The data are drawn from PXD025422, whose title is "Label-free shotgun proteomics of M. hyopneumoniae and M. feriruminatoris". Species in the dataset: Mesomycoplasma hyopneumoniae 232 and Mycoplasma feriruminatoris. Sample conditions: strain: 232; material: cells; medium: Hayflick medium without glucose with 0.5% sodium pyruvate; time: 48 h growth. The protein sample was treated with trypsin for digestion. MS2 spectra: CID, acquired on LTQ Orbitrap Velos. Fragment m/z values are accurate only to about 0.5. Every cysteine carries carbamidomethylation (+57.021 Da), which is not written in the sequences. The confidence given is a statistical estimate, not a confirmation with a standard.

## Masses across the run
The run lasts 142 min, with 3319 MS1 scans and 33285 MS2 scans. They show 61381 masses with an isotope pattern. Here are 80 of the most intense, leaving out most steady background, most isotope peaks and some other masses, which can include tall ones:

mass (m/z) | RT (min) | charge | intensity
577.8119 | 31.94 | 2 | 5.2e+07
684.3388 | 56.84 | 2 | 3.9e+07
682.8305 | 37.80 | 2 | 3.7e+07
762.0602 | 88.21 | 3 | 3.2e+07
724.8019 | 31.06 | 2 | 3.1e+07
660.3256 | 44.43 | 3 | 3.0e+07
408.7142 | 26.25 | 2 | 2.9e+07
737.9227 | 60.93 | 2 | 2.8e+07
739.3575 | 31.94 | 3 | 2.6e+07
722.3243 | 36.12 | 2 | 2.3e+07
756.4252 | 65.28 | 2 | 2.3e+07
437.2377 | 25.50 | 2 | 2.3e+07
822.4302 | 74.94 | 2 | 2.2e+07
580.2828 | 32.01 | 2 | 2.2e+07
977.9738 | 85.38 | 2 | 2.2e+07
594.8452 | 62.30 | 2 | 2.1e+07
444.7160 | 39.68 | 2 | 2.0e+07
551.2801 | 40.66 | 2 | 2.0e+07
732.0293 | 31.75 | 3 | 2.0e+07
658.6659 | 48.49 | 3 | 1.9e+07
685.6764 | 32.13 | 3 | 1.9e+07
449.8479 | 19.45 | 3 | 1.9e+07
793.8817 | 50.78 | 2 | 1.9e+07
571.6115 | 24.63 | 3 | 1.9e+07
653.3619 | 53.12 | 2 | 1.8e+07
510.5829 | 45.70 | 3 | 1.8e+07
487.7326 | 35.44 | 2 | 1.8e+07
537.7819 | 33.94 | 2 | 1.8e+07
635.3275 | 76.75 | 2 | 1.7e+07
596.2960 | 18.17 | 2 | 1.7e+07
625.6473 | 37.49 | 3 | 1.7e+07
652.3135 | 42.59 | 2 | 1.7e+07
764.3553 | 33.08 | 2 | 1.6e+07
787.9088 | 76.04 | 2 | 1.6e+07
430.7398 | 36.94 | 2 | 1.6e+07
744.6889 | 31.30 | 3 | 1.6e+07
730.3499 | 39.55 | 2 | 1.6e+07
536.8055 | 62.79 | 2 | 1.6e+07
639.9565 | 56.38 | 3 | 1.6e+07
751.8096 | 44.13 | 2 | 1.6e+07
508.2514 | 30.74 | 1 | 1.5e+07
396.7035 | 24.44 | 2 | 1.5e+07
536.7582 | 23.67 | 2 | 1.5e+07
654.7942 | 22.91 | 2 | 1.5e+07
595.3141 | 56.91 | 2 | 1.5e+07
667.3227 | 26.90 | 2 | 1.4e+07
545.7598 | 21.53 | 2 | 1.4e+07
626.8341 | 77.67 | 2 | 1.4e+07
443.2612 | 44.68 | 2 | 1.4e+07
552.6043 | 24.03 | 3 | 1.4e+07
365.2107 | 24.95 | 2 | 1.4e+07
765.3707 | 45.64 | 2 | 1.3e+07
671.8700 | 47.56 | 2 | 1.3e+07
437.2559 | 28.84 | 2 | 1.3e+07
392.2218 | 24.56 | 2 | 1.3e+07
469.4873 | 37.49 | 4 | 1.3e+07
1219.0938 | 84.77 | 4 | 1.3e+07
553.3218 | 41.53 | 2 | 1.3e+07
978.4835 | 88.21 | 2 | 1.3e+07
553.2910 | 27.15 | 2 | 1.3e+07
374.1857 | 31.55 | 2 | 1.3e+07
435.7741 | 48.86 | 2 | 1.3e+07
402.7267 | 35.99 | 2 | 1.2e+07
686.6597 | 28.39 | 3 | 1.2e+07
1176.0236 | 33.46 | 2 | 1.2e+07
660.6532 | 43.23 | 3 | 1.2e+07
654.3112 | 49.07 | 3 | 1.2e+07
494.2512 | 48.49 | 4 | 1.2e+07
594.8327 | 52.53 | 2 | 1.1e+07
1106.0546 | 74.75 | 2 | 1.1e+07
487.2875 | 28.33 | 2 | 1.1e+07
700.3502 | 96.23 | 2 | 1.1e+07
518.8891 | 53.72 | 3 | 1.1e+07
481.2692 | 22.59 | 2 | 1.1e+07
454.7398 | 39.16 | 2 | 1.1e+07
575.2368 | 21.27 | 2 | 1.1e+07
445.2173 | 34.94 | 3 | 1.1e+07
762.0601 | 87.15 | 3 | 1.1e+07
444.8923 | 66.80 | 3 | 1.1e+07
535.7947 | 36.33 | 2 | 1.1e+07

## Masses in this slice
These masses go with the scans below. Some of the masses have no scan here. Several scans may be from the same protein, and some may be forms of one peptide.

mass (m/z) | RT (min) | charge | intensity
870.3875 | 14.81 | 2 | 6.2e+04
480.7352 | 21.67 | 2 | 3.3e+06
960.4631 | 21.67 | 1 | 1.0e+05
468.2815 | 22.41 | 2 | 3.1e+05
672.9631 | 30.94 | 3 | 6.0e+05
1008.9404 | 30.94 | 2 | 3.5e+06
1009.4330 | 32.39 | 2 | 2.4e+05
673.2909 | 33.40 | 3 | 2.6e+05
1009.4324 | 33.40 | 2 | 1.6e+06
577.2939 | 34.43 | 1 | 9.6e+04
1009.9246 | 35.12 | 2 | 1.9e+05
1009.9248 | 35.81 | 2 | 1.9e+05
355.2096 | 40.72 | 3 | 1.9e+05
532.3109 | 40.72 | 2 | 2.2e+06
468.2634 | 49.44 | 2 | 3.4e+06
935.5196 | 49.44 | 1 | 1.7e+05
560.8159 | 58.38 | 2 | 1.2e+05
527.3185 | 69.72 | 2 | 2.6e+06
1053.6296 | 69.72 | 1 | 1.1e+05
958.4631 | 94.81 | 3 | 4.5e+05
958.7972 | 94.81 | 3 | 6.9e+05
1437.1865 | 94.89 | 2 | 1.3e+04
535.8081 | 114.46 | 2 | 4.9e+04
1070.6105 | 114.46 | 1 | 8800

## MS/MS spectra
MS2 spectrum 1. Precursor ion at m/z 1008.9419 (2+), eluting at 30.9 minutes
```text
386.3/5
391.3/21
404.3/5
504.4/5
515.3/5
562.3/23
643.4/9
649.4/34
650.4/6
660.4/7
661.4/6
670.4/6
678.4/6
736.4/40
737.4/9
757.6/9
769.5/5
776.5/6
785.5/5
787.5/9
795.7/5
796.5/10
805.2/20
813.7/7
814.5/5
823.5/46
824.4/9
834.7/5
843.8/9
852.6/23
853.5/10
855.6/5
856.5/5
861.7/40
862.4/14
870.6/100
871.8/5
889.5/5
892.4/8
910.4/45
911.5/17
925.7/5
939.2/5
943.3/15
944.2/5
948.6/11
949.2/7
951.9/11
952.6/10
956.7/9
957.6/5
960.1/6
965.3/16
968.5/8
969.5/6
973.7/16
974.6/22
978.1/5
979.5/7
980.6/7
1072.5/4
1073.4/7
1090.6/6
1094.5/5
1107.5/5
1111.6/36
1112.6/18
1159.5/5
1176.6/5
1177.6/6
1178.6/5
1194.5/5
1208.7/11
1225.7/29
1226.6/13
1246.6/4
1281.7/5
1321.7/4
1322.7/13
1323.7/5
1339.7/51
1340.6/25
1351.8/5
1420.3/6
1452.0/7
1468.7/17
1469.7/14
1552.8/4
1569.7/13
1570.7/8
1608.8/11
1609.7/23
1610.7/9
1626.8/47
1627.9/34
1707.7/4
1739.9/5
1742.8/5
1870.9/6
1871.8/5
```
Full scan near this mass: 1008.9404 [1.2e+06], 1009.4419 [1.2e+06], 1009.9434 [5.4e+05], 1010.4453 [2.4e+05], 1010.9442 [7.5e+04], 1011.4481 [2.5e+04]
Top hit: NYLGTENNNSSSSSGTEQK
Certainty: confident
Source protein: P146 adhesin like-protein, p97 paralog (p146, Q5ZZM3, Mesomycoplasma hyopneumoniae)
Peak assignments: 386.3 [y(3)-H2O], 391.3 [b(3)], 404.3 [y(3)], 562.3 [y(5)], 649.4 [y(6)], 660.4 [b(6)-H2O], 670.4 [y(13) 2+], 678.4 [b(6)], 736.4 [y(7)], 737.4 [y(7) 13C], 785.5 [y(15) 2+], 805.2 [y(16)-H2O 2+], 823.5 [y(8)], 824.4 [y(8) 13C], 870.6 [y(17) 2+], 889.5 [b(8)-NH3], 892.4 [y(9)-H2O], 910.4 [y(9)], 911.5 [y(9) 13C], 951.9 [y(18) 2+], 979.5 [y(10)-H2O], 980.6 [y(10)-NH3], 1090.6 [b(10)-NH3], 1094.5 [y(11)-NH3], 1107.5 [b(10)], 1111.6 [y(11)], 1112.6 [y(11) 13C], 1176.6 [b(11)-H2O], 1177.6 [b(11)-NH3], 1178.6 [b(11)-NH3 13C], 1194.5 [b(11)], 1208.7 [y(12)-NH3], 1225.7 [y(12)], 1226.6 [y(12) 13C], 1281.7 [b(12)], 1321.7 [y(13)-H2O], 1322.7 [y(13)-NH3], 1323.7 [y(13)-NH3 13C], 1339.7 [y(13)], 1340.6 [y(13) 13C], 1351.8 [b(13)-NH3], 1468.7 [y(14)], 1469.7 [y(14) 13C], 1552.8 [y(15)-NH3], 1569.7 [y(15)], 1570.7 [y(15) 13C], 1608.8 [y(16)-H2O], 1609.7 [y(16)-NH3], 1610.7 [y(16)-NH3 13C], 1626.8 [y(16)], 1627.9 [y(16) 13C], 1739.9 [y(17)], 1742.8 [b(17)], 1870.9 [b(18)], 1871.8 [b(18) 13C]

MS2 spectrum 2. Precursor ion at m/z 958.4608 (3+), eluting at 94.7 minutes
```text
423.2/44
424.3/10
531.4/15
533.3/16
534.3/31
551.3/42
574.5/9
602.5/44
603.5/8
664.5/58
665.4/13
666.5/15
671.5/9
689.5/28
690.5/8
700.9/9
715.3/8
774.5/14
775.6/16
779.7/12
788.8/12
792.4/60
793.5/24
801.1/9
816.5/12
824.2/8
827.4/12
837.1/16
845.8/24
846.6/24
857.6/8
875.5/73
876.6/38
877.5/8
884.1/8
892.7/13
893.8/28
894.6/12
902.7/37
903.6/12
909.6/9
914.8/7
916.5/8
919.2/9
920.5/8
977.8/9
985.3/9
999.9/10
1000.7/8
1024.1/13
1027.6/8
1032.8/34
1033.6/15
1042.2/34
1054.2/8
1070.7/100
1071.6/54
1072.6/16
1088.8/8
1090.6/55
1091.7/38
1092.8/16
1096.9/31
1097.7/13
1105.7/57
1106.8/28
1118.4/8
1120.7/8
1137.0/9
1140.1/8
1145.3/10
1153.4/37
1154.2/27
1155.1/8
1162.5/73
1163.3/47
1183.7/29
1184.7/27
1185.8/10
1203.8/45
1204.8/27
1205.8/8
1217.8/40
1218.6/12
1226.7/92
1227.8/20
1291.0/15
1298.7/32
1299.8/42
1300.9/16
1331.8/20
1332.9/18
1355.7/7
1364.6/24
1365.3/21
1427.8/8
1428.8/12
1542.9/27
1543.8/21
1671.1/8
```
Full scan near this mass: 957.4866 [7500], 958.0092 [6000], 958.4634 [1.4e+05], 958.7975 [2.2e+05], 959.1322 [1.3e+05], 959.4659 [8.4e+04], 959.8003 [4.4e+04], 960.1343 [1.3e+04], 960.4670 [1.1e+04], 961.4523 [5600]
Top hit: RLNFASWSQLQDEDLDYQIQFEK
Certainty: confident
Source protein: P146 adhesin like-protein, p97 paralog (p146, Q5ZZM3, Mesomycoplasma hyopneumoniae)
Peak assignments: 423.2 [y(3)], 424.3 [y(3) 13C], 531.4 [b(4)], 533.3 [y(4)-H2O], 551.3 [y(4)], 602.5 [b(5)], 603.5 [b(5) 13C], 664.5 [y(5)], 665.4 [y(5) 13C], 666.5 [b(11) 2+], 671.5 [b(6)-H2O], 689.5 [b(6)], 690.5 [b(6) 13C], 774.5 [y(6)-H2O], 775.6 [y(6)-NH3], 779.7 [b(13)-H2O 2+], 788.8 [b(13) 2+], 792.4 [y(6)], 793.5 [y(6) 13C], 837.1 [b(14)-H2O 2+], 857.6 [b(7)-H2O], 875.5 [b(7)], 876.6 [b(7) 13C], 892.7 [y(14) 2+], 902.7 [b(15) 2+], 1032.8 [b(17)-H2O 2+], 1070.7 [y(8)], 1071.6 [y(8) 13C], 1090.6 [b(9)], 1091.7 [b(9) 13C], 1105.7 [b(18) 2+], 1137.0 [y(18) 2+], 1162.5 [b(19) 2+], 1183.7 [y(9)], 1184.7 [y(9) 13C], 1203.8 [b(10)], 1204.8 [b(10) 13C], 1298.7 [y(10)], 1299.8 [b(21) 2+], 1331.8 [b(11)], 1332.9 [b(11) 13C], 1364.6 [b(22) 2+], 1427.8 [y(11)], 1428.8 [b(12)-H2O], 1542.9 [y(12)], 1543.8 [y(12) 13C]

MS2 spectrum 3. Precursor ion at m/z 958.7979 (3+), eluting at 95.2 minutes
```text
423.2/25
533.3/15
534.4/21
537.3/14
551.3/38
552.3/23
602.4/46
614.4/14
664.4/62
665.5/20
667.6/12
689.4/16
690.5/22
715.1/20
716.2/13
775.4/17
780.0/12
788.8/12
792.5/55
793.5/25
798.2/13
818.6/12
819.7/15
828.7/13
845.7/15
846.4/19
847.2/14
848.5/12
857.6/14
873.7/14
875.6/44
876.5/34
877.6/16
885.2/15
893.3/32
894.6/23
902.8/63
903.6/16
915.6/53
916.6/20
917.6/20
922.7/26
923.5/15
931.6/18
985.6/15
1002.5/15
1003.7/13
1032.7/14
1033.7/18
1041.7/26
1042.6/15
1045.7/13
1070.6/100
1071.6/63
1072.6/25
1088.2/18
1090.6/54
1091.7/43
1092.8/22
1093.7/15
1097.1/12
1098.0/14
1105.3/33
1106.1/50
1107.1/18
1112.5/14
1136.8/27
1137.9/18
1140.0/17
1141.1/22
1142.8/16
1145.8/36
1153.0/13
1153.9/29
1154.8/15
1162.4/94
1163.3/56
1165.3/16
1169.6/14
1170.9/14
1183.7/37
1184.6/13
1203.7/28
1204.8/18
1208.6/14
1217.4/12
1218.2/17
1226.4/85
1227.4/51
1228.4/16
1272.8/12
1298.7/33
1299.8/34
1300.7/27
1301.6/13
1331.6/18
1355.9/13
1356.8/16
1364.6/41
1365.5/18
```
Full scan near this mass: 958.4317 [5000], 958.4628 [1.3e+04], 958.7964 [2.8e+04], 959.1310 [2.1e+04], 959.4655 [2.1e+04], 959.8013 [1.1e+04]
Top hit: RLNFASWSQLQDEDLDYQIQFEK with an M+1 precursor
Certainty: possible
Runners-up: RLNFASWSQLQ(+0.98)DEDLDYQIQFEK (unlikely); RLNFASWSQ(+0.98)LQDEDLDYQIQFEK (unlikely); RLN(+0.98)FASWSQLQDEDLDYQIQFEK (unlikely)
Source protein: P146 adhesin like-protein, p97 paralog (p146, Q5ZZM3, Mesomycoplasma hyopneumoniae)
Peak assignments (first sequence): 423.2 [y(3)], 533.3 [y(4)-H2O], 534.4 [y(4)-NH3], 551.3 [y(4)], 602.4 [b(5)], 664.4 [y(5)], 665.5 [y(5) 13C], 689.4 [b(6)], 775.4 [y(6)-NH3], 792.5 [y(6)], 793.5 [y(6) 13C], 875.6 [b(7)], 902.8 [b(15) 2+], 1041.7 [b(17) 2+], 1070.6 [y(8)], 1071.6 [y(8) 13C], 1090.6 [b(9)], 1091.7 [b(9) 13C], 1136.8 [y(18) 2+], 1162.4 [b(19) 2+], 1183.7 [y(9)], 1184.6 [y(9) 13C], 1203.7 [b(10)], 1204.8 [b(10) 13C], 1226.4 [b(20) 2+], 1298.7 [y(10)], 1299.8 [b(21) 2+], 1364.6 [b(22) 2+]

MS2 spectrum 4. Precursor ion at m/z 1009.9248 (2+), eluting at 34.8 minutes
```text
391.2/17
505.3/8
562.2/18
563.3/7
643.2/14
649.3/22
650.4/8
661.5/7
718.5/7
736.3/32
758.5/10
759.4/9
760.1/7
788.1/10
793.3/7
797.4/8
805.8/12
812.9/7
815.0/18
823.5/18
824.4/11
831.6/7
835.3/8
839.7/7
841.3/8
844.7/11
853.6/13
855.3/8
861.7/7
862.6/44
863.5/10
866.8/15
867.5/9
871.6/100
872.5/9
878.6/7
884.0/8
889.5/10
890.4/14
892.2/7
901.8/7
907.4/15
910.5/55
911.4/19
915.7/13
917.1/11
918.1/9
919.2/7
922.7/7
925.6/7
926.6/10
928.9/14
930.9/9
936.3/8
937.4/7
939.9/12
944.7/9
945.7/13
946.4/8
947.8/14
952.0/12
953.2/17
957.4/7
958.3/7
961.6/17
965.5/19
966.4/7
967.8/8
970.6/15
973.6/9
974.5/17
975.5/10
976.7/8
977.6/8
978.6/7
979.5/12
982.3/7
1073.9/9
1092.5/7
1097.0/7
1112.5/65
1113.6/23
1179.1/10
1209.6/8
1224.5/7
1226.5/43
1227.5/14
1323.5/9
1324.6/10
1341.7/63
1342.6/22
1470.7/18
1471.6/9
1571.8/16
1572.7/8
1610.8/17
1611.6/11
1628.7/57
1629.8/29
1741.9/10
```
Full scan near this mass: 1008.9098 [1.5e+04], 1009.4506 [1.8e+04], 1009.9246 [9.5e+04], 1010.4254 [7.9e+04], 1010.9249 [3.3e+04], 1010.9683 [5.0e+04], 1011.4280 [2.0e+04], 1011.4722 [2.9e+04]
Compared with scan 1, the neutral mass is about 1.97 Da heavier. The peaks in common include scan 1's b(3), y(5), y(6), y(7), y(8) and y(9).
Top hit: NYLGTEN(+0.98)NN(+0.98)SSSSSGTEQK
Certainty: possible
Runners-up: NYLGTENN(+0.98)N(+0.98)SSSSSGTEQK (possible)
Source protein: P146 adhesin like-protein, p97 paralog (p146, Q5ZZM3, Mesomycoplasma hyopneumoniae)
Peak assignments (first sequence): 391.2 [b(3)], 505.3 [y(4)], 562.2 [y(5)], 563.3 [y(5) 13C], 649.3 [y(6)], 661.5 [b(6)-NH3], 718.5 [y(7)-H2O], 736.3 [y(7)], 793.3 [b(7)], 815.0 [y(16) 2+], 823.5 [y(8)], 824.4 [y(8) 13C], 862.6 [y(17)-H2O 2+], 871.6 [y(17) 2+], 889.5 [b(8)-H2O], 890.4 [b(8)-NH3], 907.4 [b(8)], 910.5 [y(9)], 911.4 [y(9) 13C], 953.2 [y(18) 2+], 979.5 [y(10)-H2O], 1092.5 [b(10)-NH3], 1112.5 [y(11)], 1113.6 [y(11) 13C], 1209.6 [y(12)-NH3], 1226.5 [y(12)], 1227.5 [y(12) 13C], 1323.5 [y(13)-H2O], 1324.6 [y(13)-NH3], 1341.7 [y(13)], 1342.6 [y(13) 13C], 1470.7 [y(14)], 1471.6 [y(14) 13C], 1571.8 [y(15)], 1572.7 [y(15) 13C], 1610.8 [y(16)-H2O], 1611.6 [y(16)-H2O 13C], 1628.7 [y(16)], 1629.8 [y(16) 13C], 1741.9 [y(17)]

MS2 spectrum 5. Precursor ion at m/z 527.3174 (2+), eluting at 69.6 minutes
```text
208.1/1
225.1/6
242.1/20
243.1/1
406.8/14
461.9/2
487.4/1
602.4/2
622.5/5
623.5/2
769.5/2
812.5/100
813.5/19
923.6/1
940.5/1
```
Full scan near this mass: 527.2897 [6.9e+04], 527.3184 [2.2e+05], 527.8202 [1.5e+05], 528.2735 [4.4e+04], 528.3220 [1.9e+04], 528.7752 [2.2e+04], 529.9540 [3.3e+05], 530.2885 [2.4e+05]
Top hit: IQPLDLNIK
Certainty: confident
Source protein: P146 adhesin like-protein, p97 paralog (p146, Q5ZZM3, Mesomycoplasma hyopneumoniae)
Peak assignments: 225.1 [b(2)-NH3], 242.1 [b(2)], 406.8 [y(7) 2+], 461.9 [y(8)-H2O 2+], 487.4 [y(4)], 602.4 [y(5)], 812.5 [y(7)], 813.5 [y(7) 13C], 923.6 [y(8)-NH3]

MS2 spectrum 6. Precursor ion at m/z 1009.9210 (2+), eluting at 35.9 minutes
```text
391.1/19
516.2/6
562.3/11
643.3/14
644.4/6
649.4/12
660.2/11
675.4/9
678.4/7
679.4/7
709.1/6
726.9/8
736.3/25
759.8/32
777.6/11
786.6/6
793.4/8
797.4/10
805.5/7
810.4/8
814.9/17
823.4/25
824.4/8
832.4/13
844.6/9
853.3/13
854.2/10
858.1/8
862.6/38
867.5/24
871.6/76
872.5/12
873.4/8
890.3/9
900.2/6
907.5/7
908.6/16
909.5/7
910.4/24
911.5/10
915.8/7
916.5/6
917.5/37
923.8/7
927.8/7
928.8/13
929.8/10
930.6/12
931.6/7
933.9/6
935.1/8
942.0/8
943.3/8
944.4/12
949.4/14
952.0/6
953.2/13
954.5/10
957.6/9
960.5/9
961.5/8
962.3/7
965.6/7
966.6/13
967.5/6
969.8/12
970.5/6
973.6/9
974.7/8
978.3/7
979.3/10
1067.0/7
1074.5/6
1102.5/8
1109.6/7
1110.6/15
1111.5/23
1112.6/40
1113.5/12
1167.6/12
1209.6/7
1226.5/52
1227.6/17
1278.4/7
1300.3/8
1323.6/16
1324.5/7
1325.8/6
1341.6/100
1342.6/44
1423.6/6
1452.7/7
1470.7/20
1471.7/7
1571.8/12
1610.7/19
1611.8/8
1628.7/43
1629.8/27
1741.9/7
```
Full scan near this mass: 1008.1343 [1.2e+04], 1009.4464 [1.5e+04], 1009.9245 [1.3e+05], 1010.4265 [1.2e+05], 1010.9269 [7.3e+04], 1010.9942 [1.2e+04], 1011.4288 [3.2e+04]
Against scan 1, this peptide measures about 1.96 Da heavier. Recurring here: scan 1's b(3), b(6), y(5), y(6), y(7), y(8), y(9) and y(11).
Top hit: NYLGTEN(+0.98)N(+0.98)NSSSSSGTEQK
Certainty: possible
Runners-up: NYLGTEN(+0.98)NN(+0.98)SSSSSGTEQK (unlikely); NYLGTENN(+0.98)N(+0.98)SSSSSGTEQK (unlikely)
Source protein: P146 adhesin like-protein, p97 paralog (p146, Q5ZZM3, Mesomycoplasma hyopneumoniae)
Peak assignments (first sequence): 391.1 [b(3)], 562.3 [y(5)], 649.4 [y(6)], 660.2 [b(6)-H2O], 678.4 [b(6)], 736.3 [y(7)], 786.6 [y(15) 2+], 793.4 [b(7)], 814.9 [y(16) 2+], 823.4 [y(8)], 824.4 [y(8) 13C], 862.6 [y(17)-H2O 2+], 871.6 [y(17) 2+], 890.3 [b(8)-H2O], 910.4 [y(9)], 911.5 [y(9) 13C], 1111.5 [y(11)], 1209.6 [y(12)-NH3], 1226.5 [y(12)], 1227.6 [y(12) 13C], 1341.6 [y(13)], 1342.6 [y(13) 13C], 1452.7 [y(14)-H2O], 1470.7 [y(14)], 1471.7 [y(14) 13C], 1571.8 [y(15)], 1628.7 [y(16)], 1629.8 [y(16) 13C], 1741.9 [y(17)]

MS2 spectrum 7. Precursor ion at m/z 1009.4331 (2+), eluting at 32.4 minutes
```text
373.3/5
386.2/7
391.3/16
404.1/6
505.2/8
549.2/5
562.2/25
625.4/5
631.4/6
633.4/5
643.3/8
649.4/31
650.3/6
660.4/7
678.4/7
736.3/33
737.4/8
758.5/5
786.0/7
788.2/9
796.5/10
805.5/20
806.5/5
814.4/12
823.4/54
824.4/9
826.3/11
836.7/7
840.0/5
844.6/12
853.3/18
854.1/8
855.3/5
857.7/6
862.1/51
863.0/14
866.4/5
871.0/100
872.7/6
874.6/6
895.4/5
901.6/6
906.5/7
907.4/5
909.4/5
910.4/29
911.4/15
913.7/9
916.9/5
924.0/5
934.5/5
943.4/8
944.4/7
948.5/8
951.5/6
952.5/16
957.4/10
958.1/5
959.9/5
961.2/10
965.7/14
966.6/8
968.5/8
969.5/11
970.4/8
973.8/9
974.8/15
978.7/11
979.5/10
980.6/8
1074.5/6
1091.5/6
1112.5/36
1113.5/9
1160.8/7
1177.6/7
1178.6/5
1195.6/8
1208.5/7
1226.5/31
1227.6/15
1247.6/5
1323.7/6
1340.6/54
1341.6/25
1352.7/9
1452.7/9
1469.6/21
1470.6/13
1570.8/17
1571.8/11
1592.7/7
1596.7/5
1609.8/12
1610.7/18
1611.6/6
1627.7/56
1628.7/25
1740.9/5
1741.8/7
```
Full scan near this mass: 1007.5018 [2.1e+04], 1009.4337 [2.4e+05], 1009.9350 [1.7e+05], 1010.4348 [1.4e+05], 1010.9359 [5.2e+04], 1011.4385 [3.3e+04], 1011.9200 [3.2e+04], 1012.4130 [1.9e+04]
Relative to scan 1, this peptide measures about 0.98 Da heavier. Shared peaks include that scan's y(3), y(5), y(6), y(7), y(8), y(9), y(15) 2+ and y(17) 2+.
Top hit: NYLGTENNN(+0.98)SSSSSGTEQK
Certainty: probable
Runners-up: NYLGTENN(+0.98)NSSSSSGTEQK (unlikely)
Source protein: P146 adhesin like-protein, p97 paralog (p146, Q5ZZM3, Mesomycoplasma hyopneumoniae)
Peak assignments (first sequence): 373.3 [b(3)-H2O], 386.2 [y(3)-H2O], 391.3 [b(3)], 404.1 [y(3)], 505.2 [y(4)], 549.2 [b(5)], 562.2 [y(5)], 631.4 [y(6)-H2O], 649.4 [y(6)], 660.4 [b(6)-H2O], 678.4 [b(6)], 736.3 [y(7)], 737.4 [y(7) 13C], 786.0 [y(15) 2+], 805.5 [y(16)-H2O 2+ or y(8)-H2O], 814.4 [y(16) 2+], 823.4 [y(8)], 824.4 [y(8) 13C], 862.1 [y(17)-H2O 2+], 871.0 [y(17) 2+], 906.5 [b(8)], 910.4 [y(9)], 911.4 [y(9) 13C], 943.4 [y(18)-H2O 2+], 952.5 [y(18) 2+], 1091.5 [b(10)-NH3], 1112.5 [y(11)], 1113.5 [y(11) 13C], 1177.6 [b(11)-H2O], 1178.6 [b(11)-H2O 13C], 1195.6 [b(11)], 1208.5 [y(12)-H2O], 1226.5 [y(12)], 1227.6 [y(12) 13C], 1340.6 [y(13)], 1341.6 [y(13) 13C], 1452.7 [y(14)-NH3], 1469.6 [y(14)], 1470.6 [y(14) 13C], 1570.8 [y(15)], 1571.8 [y(15) 13C], 1596.7 [b(16)-H2O], 1610.7 [y(16)-NH3], 1611.6 [y(16)-NH3 13C], 1627.7 [y(16)], 1628.7 [y(16) 13C]

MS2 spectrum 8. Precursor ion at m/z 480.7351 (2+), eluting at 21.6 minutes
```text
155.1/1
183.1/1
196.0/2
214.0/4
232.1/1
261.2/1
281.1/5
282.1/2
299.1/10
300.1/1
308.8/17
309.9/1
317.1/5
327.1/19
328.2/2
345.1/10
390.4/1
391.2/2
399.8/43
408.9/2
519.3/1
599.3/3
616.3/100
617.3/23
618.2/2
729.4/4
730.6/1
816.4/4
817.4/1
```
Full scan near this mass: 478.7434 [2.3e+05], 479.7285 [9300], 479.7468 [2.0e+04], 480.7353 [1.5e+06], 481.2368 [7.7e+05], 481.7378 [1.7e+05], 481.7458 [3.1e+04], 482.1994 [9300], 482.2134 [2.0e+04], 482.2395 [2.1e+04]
Top hit: GSSIPEENK
Certainty: confident
Source protein: P146 adhesin like-protein, p97 paralog (p146, Q5ZZM3, Mesomycoplasma hyopneumoniae)
Peak assignments: 214.0 [b(3)-H2O], 232.1 [b(3)], 261.2 [y(2)], 308.8 [y(5) 2+], 317.1 [a(4)], 327.1 [b(4)-H2O], 345.1 [b(4)], 399.8 [y(7)-H2O 2+], 408.9 [y(7) 2+], 599.3 [y(5)-NH3], 616.3 [y(5)], 617.3 [y(5) 13C], 729.4 [y(6)], 730.6 [y(6) 13C], 816.4 [y(7)], 817.4 [y(7) 13C]

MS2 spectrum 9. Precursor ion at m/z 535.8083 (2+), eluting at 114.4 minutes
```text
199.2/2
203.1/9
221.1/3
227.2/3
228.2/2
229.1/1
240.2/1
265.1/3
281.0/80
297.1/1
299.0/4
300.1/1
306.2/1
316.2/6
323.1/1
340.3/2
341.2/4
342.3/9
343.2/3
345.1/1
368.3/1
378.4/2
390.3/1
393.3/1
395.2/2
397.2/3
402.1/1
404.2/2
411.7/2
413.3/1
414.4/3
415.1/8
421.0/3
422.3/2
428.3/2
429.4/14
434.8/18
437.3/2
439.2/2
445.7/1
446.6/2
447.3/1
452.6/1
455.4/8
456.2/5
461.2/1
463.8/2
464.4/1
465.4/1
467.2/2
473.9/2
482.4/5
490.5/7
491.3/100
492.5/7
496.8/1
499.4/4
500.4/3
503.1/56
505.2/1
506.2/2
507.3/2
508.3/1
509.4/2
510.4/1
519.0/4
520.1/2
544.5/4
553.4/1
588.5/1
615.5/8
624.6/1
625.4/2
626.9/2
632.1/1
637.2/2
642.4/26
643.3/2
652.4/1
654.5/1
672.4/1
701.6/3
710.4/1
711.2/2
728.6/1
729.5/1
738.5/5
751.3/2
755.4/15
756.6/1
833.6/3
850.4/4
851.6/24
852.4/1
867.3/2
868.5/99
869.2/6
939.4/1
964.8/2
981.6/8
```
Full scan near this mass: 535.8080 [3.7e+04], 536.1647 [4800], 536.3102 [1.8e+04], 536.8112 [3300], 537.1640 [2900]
Top hit: LDNLADLLLA
Certainty: confident
Source protein: P146 adhesin like-protein, p97 paralog (p146, Q5ZZM3, Mesomycoplasma hyopneumoniae)
Peak assignments: 203.1 [y(2)], 316.2 [y(3)], 429.4 [y(4)], 439.2 [b(4)-NH3], 456.2 [b(4)], 499.4 [a(5)], 544.5 [y(5)], 615.5 [y(6)], 642.4 [b(6)], 643.3 [b(6) 13C], 738.5 [b(7)-NH3], 755.4 [b(7)], 756.6 [b(7) 13C], 850.4 [b(8)-H2O], 851.6 [b(8)-NH3], 852.4 [b(8)-NH3 13C], 868.5 [b(8)], 981.6 [b(9)]

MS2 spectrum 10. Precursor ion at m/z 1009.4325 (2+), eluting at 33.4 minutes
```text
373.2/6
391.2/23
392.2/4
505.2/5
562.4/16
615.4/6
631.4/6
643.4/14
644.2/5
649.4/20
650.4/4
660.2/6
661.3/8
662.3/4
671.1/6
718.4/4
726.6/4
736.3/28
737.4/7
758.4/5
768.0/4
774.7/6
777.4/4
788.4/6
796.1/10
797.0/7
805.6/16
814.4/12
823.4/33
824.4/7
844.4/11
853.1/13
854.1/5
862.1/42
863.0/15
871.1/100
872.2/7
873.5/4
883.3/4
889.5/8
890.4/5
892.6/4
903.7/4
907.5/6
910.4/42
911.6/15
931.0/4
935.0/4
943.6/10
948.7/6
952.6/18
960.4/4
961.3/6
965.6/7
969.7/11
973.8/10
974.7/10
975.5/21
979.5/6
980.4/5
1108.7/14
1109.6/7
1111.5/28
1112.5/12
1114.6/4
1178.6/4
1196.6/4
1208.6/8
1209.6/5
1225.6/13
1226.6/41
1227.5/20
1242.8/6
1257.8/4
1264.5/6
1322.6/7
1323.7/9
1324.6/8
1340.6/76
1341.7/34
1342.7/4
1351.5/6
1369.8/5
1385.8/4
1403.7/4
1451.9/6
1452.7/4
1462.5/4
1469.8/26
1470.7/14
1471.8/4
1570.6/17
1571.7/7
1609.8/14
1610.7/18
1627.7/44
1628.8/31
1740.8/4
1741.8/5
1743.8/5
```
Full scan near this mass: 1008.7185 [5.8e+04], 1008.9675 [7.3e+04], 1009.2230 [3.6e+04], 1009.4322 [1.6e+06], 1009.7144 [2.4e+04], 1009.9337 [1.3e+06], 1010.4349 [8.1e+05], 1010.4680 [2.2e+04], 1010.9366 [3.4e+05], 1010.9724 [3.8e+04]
The same precursor as scan 7. A modification may sit on another residue here, which would move the fragments between the two sites. Recurring here: that scan's y(12), y(13), y(14), y(15), y(16), y(16) 2+, y(17) 2+ and y(18) 2+.
Top hit: NYLGTENN(+0.98)NSSSSSGTEQK
Certainty: probable
Runners-up: NYLGTEN(+0.98)NNSSSSSGTEQK (unlikely)
Source protein: P146 adhesin like-protein, p97 paralog (p146, Q5ZZM3, Mesomycoplasma hyopneumoniae)
Peak assignments (first sequence): 373.2 [b(3)-H2O], 391.2 [b(3)], 392.2 [b(3) 13C], 505.2 [y(4)], 562.4 [y(5)], 631.4 [y(6)-H2O], 649.4 [y(6)], 660.2 [b(6)-H2O], 661.3 [b(6)-NH3], 662.3 [b(6)-NH3 13C], 718.4 [y(7)-H2O], 736.3 [y(7)], 737.4 [y(7) 13C], 814.4 [y(16) 2+], 823.4 [y(8)], 824.4 [y(8) 13C], 862.1 [y(17)-H2O 2+], 871.1 [y(17) 2+], 889.5 [b(8)-H2O], 907.5 [b(8)], 910.4 [y(9)], 943.6 [y(18)-H2O 2+], 952.6 [y(18) 2+], 979.5 [y(10)-H2O], 1111.5 [y(11)], 1112.5 [y(11) 13C], 1178.6 [b(11)-NH3], 1208.6 [y(12)-H2O], 1226.6 [y(12)], 1227.5 [y(12) 13C], 1264.5 [b(12)-H2O], 1322.6 [y(13)-H2O], 1340.6 [y(13)], 1341.7 [y(13) 13C], 1351.5 [b(13)-H2O], 1452.7 [y(14)-NH3], 1469.8 [y(14)], 1470.7 [y(14) 13C], 1570.6 [y(15)], 1571.7 [y(15) 13C], 1610.7 [y(16)-NH3], 1627.7 [y(16)], 1628.8 [y(16) 13C], 1740.8 [y(17)], 1741.8 [y(17) 13C], 1743.8 [b(17)]

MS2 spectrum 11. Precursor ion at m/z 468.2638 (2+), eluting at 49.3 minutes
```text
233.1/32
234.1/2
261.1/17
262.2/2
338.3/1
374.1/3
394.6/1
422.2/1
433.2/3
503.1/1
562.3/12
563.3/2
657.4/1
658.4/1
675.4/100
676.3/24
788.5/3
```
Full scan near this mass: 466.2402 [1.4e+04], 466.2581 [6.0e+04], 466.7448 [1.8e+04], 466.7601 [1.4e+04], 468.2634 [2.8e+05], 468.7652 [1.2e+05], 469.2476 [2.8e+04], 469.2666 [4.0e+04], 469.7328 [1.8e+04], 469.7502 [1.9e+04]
Top hit: FILENTAK
Certainty: confident
Source protein: P146 adhesin like-protein, p97 paralog (p146, Q5ZZM3, Mesomycoplasma hyopneumoniae)
Peak assignments: 233.1 [a(2)], 261.1 [b(2)], 374.1 [b(3)], 433.2 [y(4)], 562.3 [y(5)], 563.3 [y(5) 13C], 657.4 [y(6)-H2O], 675.4 [y(6)], 676.3 [y(6) 13C], 788.5 [y(7)]

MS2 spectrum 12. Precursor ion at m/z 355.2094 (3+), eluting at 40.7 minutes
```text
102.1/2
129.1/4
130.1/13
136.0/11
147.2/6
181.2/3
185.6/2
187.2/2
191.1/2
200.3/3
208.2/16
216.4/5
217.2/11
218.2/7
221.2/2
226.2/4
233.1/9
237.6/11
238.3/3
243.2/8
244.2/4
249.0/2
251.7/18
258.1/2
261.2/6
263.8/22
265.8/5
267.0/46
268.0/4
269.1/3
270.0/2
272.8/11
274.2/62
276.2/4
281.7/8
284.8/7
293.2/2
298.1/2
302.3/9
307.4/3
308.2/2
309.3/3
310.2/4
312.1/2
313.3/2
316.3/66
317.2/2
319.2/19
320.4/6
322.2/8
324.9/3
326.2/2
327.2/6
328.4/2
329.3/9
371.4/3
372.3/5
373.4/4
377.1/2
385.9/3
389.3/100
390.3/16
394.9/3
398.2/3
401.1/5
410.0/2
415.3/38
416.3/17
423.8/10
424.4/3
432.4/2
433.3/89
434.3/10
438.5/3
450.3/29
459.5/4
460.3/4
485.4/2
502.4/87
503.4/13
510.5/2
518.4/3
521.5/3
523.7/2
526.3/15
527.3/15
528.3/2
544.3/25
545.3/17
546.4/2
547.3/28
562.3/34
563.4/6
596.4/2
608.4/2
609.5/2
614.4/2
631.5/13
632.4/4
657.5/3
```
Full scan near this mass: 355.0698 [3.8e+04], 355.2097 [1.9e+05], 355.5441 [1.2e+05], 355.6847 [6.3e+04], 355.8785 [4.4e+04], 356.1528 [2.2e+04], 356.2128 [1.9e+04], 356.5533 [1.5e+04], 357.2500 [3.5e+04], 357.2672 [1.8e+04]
Compared with scan 11, this peptide measures about 128.09 Da heavier. Recurring here: that scan's y(4) and y(5). Moved by the same mass: that scan's b(2) to 389.3 (b(3) here), b(3) to 502.4 (b(4) here).
Top hit: KFILENTAK
Certainty: confident
Source protein: P146 adhesin like-protein, p97 paralog (p146, Q5ZZM3, Mesomycoplasma hyopneumoniae)
Peak assignments: 130.1 [y(1)-NH3], 147.2 [y(1)], 217.2 [y(4) 2+], 251.7 [b(4) 2+], 272.8 [y(5)-H2O 2+], 276.2 [b(2)], 281.7 [y(5) 2+], 302.3 [y(3)-NH3], 316.3 [b(5) 2+], 319.2 [y(3)], 372.3 [b(3)-NH3], 389.3 [b(3)], 390.3 [b(3) 13C], 423.8 [b(7) 2+], 433.3 [y(4)], 434.3 [y(4) 13C], 450.3 [b(8)-H2O 2+], 502.4 [b(4)], 503.4 [b(4) 13C], 544.3 [y(5)-H2O], 562.3 [y(5)], 563.4 [y(5) 13C], 631.5 [b(5)], 632.4 [b(5) 13C]

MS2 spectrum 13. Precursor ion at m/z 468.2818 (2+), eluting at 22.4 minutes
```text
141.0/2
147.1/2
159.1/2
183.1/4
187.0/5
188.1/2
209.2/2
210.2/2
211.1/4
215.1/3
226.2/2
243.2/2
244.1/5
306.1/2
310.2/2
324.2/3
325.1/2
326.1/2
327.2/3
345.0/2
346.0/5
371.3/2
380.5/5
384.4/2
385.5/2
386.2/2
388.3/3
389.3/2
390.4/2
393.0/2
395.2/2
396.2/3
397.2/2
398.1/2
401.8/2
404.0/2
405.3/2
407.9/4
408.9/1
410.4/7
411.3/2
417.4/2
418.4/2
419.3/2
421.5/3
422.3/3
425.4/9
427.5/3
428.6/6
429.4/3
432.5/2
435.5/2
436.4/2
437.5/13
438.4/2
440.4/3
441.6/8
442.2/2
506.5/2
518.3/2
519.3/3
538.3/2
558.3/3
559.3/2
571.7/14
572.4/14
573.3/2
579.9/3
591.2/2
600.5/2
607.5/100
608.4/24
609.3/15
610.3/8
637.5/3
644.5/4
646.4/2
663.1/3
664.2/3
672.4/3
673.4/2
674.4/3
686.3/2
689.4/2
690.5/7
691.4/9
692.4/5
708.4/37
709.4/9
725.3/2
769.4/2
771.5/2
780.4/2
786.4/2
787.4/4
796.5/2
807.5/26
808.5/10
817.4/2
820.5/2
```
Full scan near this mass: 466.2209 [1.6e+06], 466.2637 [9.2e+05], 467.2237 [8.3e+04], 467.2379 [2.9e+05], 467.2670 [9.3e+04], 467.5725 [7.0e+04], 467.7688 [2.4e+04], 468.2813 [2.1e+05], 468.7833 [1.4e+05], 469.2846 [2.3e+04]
Top hit: KVVYTTPK
Certainty: confident
Source protein: P146 adhesin like-protein, p97 paralog (p146, Q5ZZM3, Mesomycoplasma hyopneumoniae)
Peak assignments: 211.1 [b(2)-NH3], 244.1 [y(2)], 609.3 [y(5)], 610.3 [y(5) 13C], 674.4 [b(6)-H2O], 691.4 [y(6)-NH3], 692.4 [b(6)], 708.4 [y(6)], 709.4 [y(6) 13C], 771.5 [b(7)-H2O], 807.5 [y(7)], 808.5 [y(7) 13C]

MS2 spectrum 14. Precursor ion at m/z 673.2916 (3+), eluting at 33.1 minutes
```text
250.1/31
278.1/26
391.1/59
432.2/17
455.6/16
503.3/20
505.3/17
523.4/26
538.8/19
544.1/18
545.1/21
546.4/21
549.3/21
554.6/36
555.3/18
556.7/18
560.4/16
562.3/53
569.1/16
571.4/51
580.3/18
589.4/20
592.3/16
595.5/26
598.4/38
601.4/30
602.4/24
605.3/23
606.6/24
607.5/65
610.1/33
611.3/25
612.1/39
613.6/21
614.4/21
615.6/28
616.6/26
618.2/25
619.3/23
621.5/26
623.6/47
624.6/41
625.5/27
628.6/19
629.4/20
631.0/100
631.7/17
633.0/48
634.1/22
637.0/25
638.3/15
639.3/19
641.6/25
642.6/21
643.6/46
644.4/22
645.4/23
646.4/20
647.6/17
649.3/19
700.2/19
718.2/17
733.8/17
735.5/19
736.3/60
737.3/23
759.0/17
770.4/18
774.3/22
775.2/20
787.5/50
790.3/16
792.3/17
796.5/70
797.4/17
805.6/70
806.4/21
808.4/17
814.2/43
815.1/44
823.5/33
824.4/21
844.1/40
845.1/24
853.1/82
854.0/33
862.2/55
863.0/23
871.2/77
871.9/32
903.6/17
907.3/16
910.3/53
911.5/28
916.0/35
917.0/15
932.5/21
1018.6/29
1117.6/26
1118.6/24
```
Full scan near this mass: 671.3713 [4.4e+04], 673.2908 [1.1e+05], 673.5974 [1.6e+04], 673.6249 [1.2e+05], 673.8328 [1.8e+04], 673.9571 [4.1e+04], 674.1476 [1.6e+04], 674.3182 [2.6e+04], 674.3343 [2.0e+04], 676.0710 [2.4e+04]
The same neutral mass as scan 7, at another charge. A modification may sit on another residue here, which would move the fragments between the two sites. Shared peaks include that scan's y(4), y(5), y(6), y(7), y(8), y(9), y(16) 2+ and y(17) 2+.
Top hit: NYLGTENN(+0.98)NSSSSSGTEQK
Certainty: likely
Runners-up: NYLGTENNN(+0.98)SSSSSGTEQK (unlikely); NYLGTEN(+0.98)NNSSSSSGTEQK (unlikely)
Source protein: P146 adhesin like-protein, p97 paralog (p146, Q5ZZM3, Mesomycoplasma hyopneumoniae)
Peak assignments (first sequence): 250.1 [a(2)], 278.1 [b(2)], 391.1 [b(3)], 455.6 [y(9) 2+], 505.3 [y(4)], 549.3 [b(5)], 554.6 [b(10) 2+], 562.3 [y(5)], 598.4 [b(11) 2+], 633.0 [b(12)-H2O 2+], 649.3 [y(6)], 735.5 [y(14) 2+], 736.3 [y(7)], 737.3 [y(7) 13C], 774.3 [b(7)-H2O], 792.3 [b(7)], 814.2 [y(16) 2+], 823.5 [y(8)], 824.4 [y(8) 13C], 871.2 [y(17) 2+], 907.3 [b(8)], 910.3 [y(9)], 911.5 [y(9) 13C]

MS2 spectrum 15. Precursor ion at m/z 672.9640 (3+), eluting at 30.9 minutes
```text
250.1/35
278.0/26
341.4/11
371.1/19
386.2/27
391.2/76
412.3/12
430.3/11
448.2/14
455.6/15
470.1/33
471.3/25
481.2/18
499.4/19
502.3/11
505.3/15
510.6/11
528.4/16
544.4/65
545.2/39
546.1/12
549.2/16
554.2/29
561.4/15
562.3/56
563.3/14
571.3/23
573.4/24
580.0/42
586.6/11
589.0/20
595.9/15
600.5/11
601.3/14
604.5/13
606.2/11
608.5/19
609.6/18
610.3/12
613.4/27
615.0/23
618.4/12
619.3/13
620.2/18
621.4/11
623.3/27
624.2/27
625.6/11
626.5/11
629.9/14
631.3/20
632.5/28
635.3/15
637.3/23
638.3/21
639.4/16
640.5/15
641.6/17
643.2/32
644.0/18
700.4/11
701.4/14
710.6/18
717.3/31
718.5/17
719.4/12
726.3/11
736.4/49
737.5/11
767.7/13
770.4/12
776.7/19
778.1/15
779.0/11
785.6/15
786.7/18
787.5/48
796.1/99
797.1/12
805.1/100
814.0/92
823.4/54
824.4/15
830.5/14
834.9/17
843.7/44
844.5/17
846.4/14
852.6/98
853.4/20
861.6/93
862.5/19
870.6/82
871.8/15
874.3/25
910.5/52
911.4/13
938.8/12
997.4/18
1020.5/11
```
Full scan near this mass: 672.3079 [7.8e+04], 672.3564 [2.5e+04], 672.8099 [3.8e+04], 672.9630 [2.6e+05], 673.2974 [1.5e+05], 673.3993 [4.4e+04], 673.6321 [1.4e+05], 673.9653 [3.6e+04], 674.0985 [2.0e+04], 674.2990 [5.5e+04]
Same neutral mass as scan 1, at another charge and at about the same time. The peaks in common include scan 1's b(3), y(5), y(7), y(8), y(9), y(15) 2+ and y(17) 2+.
Top hit: NYLGTENNNSSSSSGTEQK
Certainty: confident
Source protein: P146 adhesin like-protein, p97 paralog (p146, Q5ZZM3, Mesomycoplasma hyopneumoniae)
Peak assignments: 250.1 [a(2)], 386.2 [y(3)-H2O], 391.2 [b(3)], 448.2 [b(4)], 499.4 [y(10) 2+], 505.3 [y(4)], 549.2 [b(5)], 562.3 [y(5)], 563.3 [y(5) 13C], 613.4 [y(12) 2+], 631.3 [y(6)-H2O], 736.4 [y(7)], 737.5 [y(7) 13C], 785.6 [y(15) 2+], 814.0 [y(16) 2+], 823.4 [y(8)], 824.4 [y(8) 13C], 870.6 [y(17) 2+], 910.5 [y(9)], 911.4 [y(9) 13C], 997.4 [y(10)], 1020.5 [b(9)]

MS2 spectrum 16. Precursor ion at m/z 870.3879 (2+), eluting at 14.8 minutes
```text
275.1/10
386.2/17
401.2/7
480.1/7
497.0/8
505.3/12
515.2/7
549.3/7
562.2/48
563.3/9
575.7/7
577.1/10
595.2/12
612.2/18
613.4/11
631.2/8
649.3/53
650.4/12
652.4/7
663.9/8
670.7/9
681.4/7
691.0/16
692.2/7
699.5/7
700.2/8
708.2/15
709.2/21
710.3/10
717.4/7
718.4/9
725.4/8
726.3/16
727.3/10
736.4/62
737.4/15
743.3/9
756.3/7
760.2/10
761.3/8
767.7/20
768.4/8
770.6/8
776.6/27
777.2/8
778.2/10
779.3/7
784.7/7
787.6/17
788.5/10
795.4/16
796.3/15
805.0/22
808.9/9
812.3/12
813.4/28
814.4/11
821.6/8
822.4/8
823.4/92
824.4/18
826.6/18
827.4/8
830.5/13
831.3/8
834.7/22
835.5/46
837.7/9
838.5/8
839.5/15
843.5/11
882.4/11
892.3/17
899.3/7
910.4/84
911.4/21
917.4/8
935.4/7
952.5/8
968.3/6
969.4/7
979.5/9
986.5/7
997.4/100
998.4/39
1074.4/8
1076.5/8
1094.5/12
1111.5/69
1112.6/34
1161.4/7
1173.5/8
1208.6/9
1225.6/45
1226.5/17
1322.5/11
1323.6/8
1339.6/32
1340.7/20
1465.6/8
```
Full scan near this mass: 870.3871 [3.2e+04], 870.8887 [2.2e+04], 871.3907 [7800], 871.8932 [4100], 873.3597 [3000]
Relative to scan 1, this peptide measures about 277.11 Da lighter. The peaks in common include that scan's y(5), y(6), y(7), y(8), y(9), y(11), y(12) and y(13). Shifted by that mass: that scan's b(6) to 401.2 (b(4) here), b(10) to 830.5 (b(8) here), b(11) to 917.4 (b(9) here), b(17) to 1465.6 (b(15) here).
Top hit: LGTENNNSSSSSGTEQK
Certainty: confident
Source protein: P146 adhesin like-protein, p97 paralog (p146, Q5ZZM3, Mesomycoplasma hyopneumoniae)
Peak assignments: 275.1 [y(2)], 386.2 [y(3)-H2O], 401.2 [b(4)], 505.3 [y(4)], 515.2 [b(5)], 562.2 [y(5)], 563.3 [y(5) 13C], 612.2 [b(6)-NH3], 649.3 [y(6)], 650.4 [y(6) 13C], 718.4 [y(7)-H2O], 726.3 [b(7)-NH3], 736.4 [y(7)], 737.4 [y(7) 13C], 743.3 [b(7)], 812.3 [b(8)-H2O], 813.4 [b(8)-NH3], 814.4 [b(8)-NH3 13C], 823.4 [y(8)], 824.4 [y(8) 13C], 830.5 [b(8)], 899.3 [b(9)-H2O], 910.4 [y(9)], 911.4 [y(9) 13C], 917.4 [b(9)], 979.5 [y(10)-H2O], 986.5 [b(10)-H2O], 997.4 [y(10)], 998.4 [y(10) 13C], 1074.4 [b(11)-NH3], 1094.5 [y(11)-NH3], 1111.5 [y(11)], 1112.6 [y(11) 13C], 1161.4 [b(12)-NH3], 1225.6 [y(12)], 1226.5 [y(12) 13C], 1322.5 [y(13)-NH3], 1323.6 [y(13)-NH3 13C], 1339.6 [y(13)], 1340.7 [y(13) 13C], 1465.6 [b(15)]

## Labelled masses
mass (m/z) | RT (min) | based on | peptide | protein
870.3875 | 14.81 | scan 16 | LGTENNNSSSSSGTEQK | p146
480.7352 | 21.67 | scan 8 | GSSIPEENK | p146
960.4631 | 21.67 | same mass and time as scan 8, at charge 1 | GSSIPEENK | p146
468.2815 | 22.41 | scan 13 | KVVYTTPK | p146
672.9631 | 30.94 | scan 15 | NYLGTENNNSSSSSGTEQK | p146
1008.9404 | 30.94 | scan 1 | NYLGTENNNSSSSSGTEQK | p146
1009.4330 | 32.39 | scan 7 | NYLGTENNN(+0.98)SSSSSGTEQK (site uncertain) | p146
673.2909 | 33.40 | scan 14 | NYLGTENN(+0.98)NSSSSSGTEQK (site uncertain) | p146
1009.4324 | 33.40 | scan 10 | NYLGTENN(+0.98)NSSSSSGTEQK (site uncertain) | p146
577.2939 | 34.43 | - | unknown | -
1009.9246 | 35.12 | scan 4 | NYLGTEN(+0.98)NN(+0.98)SSSSSGTEQK (site uncertain) | p146
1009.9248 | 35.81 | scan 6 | NYLGTEN(+0.98)N(+0.98)NSSSSSGTEQK (site uncertain) | p146
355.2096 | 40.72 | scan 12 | KFILENTAK | p146
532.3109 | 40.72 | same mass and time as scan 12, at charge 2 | KFILENTAK | p146
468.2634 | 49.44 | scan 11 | FILENTAK | p146
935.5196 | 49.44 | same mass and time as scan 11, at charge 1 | FILENTAK | p146
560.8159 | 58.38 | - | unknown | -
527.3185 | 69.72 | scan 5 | IQPLDLNIK | p146
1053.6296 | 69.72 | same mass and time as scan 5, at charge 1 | IQPLDLNIK | p146
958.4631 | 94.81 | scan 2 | RLNFASWSQLQDEDLDYQIQFEK | p146
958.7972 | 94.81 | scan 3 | RLNFASWSQLQDEDLDYQIQFEK with an M+1 precursor (uncertain) | p146
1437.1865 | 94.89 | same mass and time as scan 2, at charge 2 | RLNFASWSQLQDEDLDYQIQFEK | p146
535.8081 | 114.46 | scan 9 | LDNLADLLLA | p146
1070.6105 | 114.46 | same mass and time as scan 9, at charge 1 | LDNLADLLLA | p146

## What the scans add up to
- Scans 1, 2, 3, 4, 5, 6, 7, 8, 9, 10, 11, 12, 13, 14, 15 and 16: 9 peptides of P146 adhesin like-protein, p97 paralog (p146, Q5ZZM3, Mesomycoplasma hyopneumoniae). These scans cover residues 923-931, 983-1029, 1036-1058 and 1113-1120 of its 1317 residues.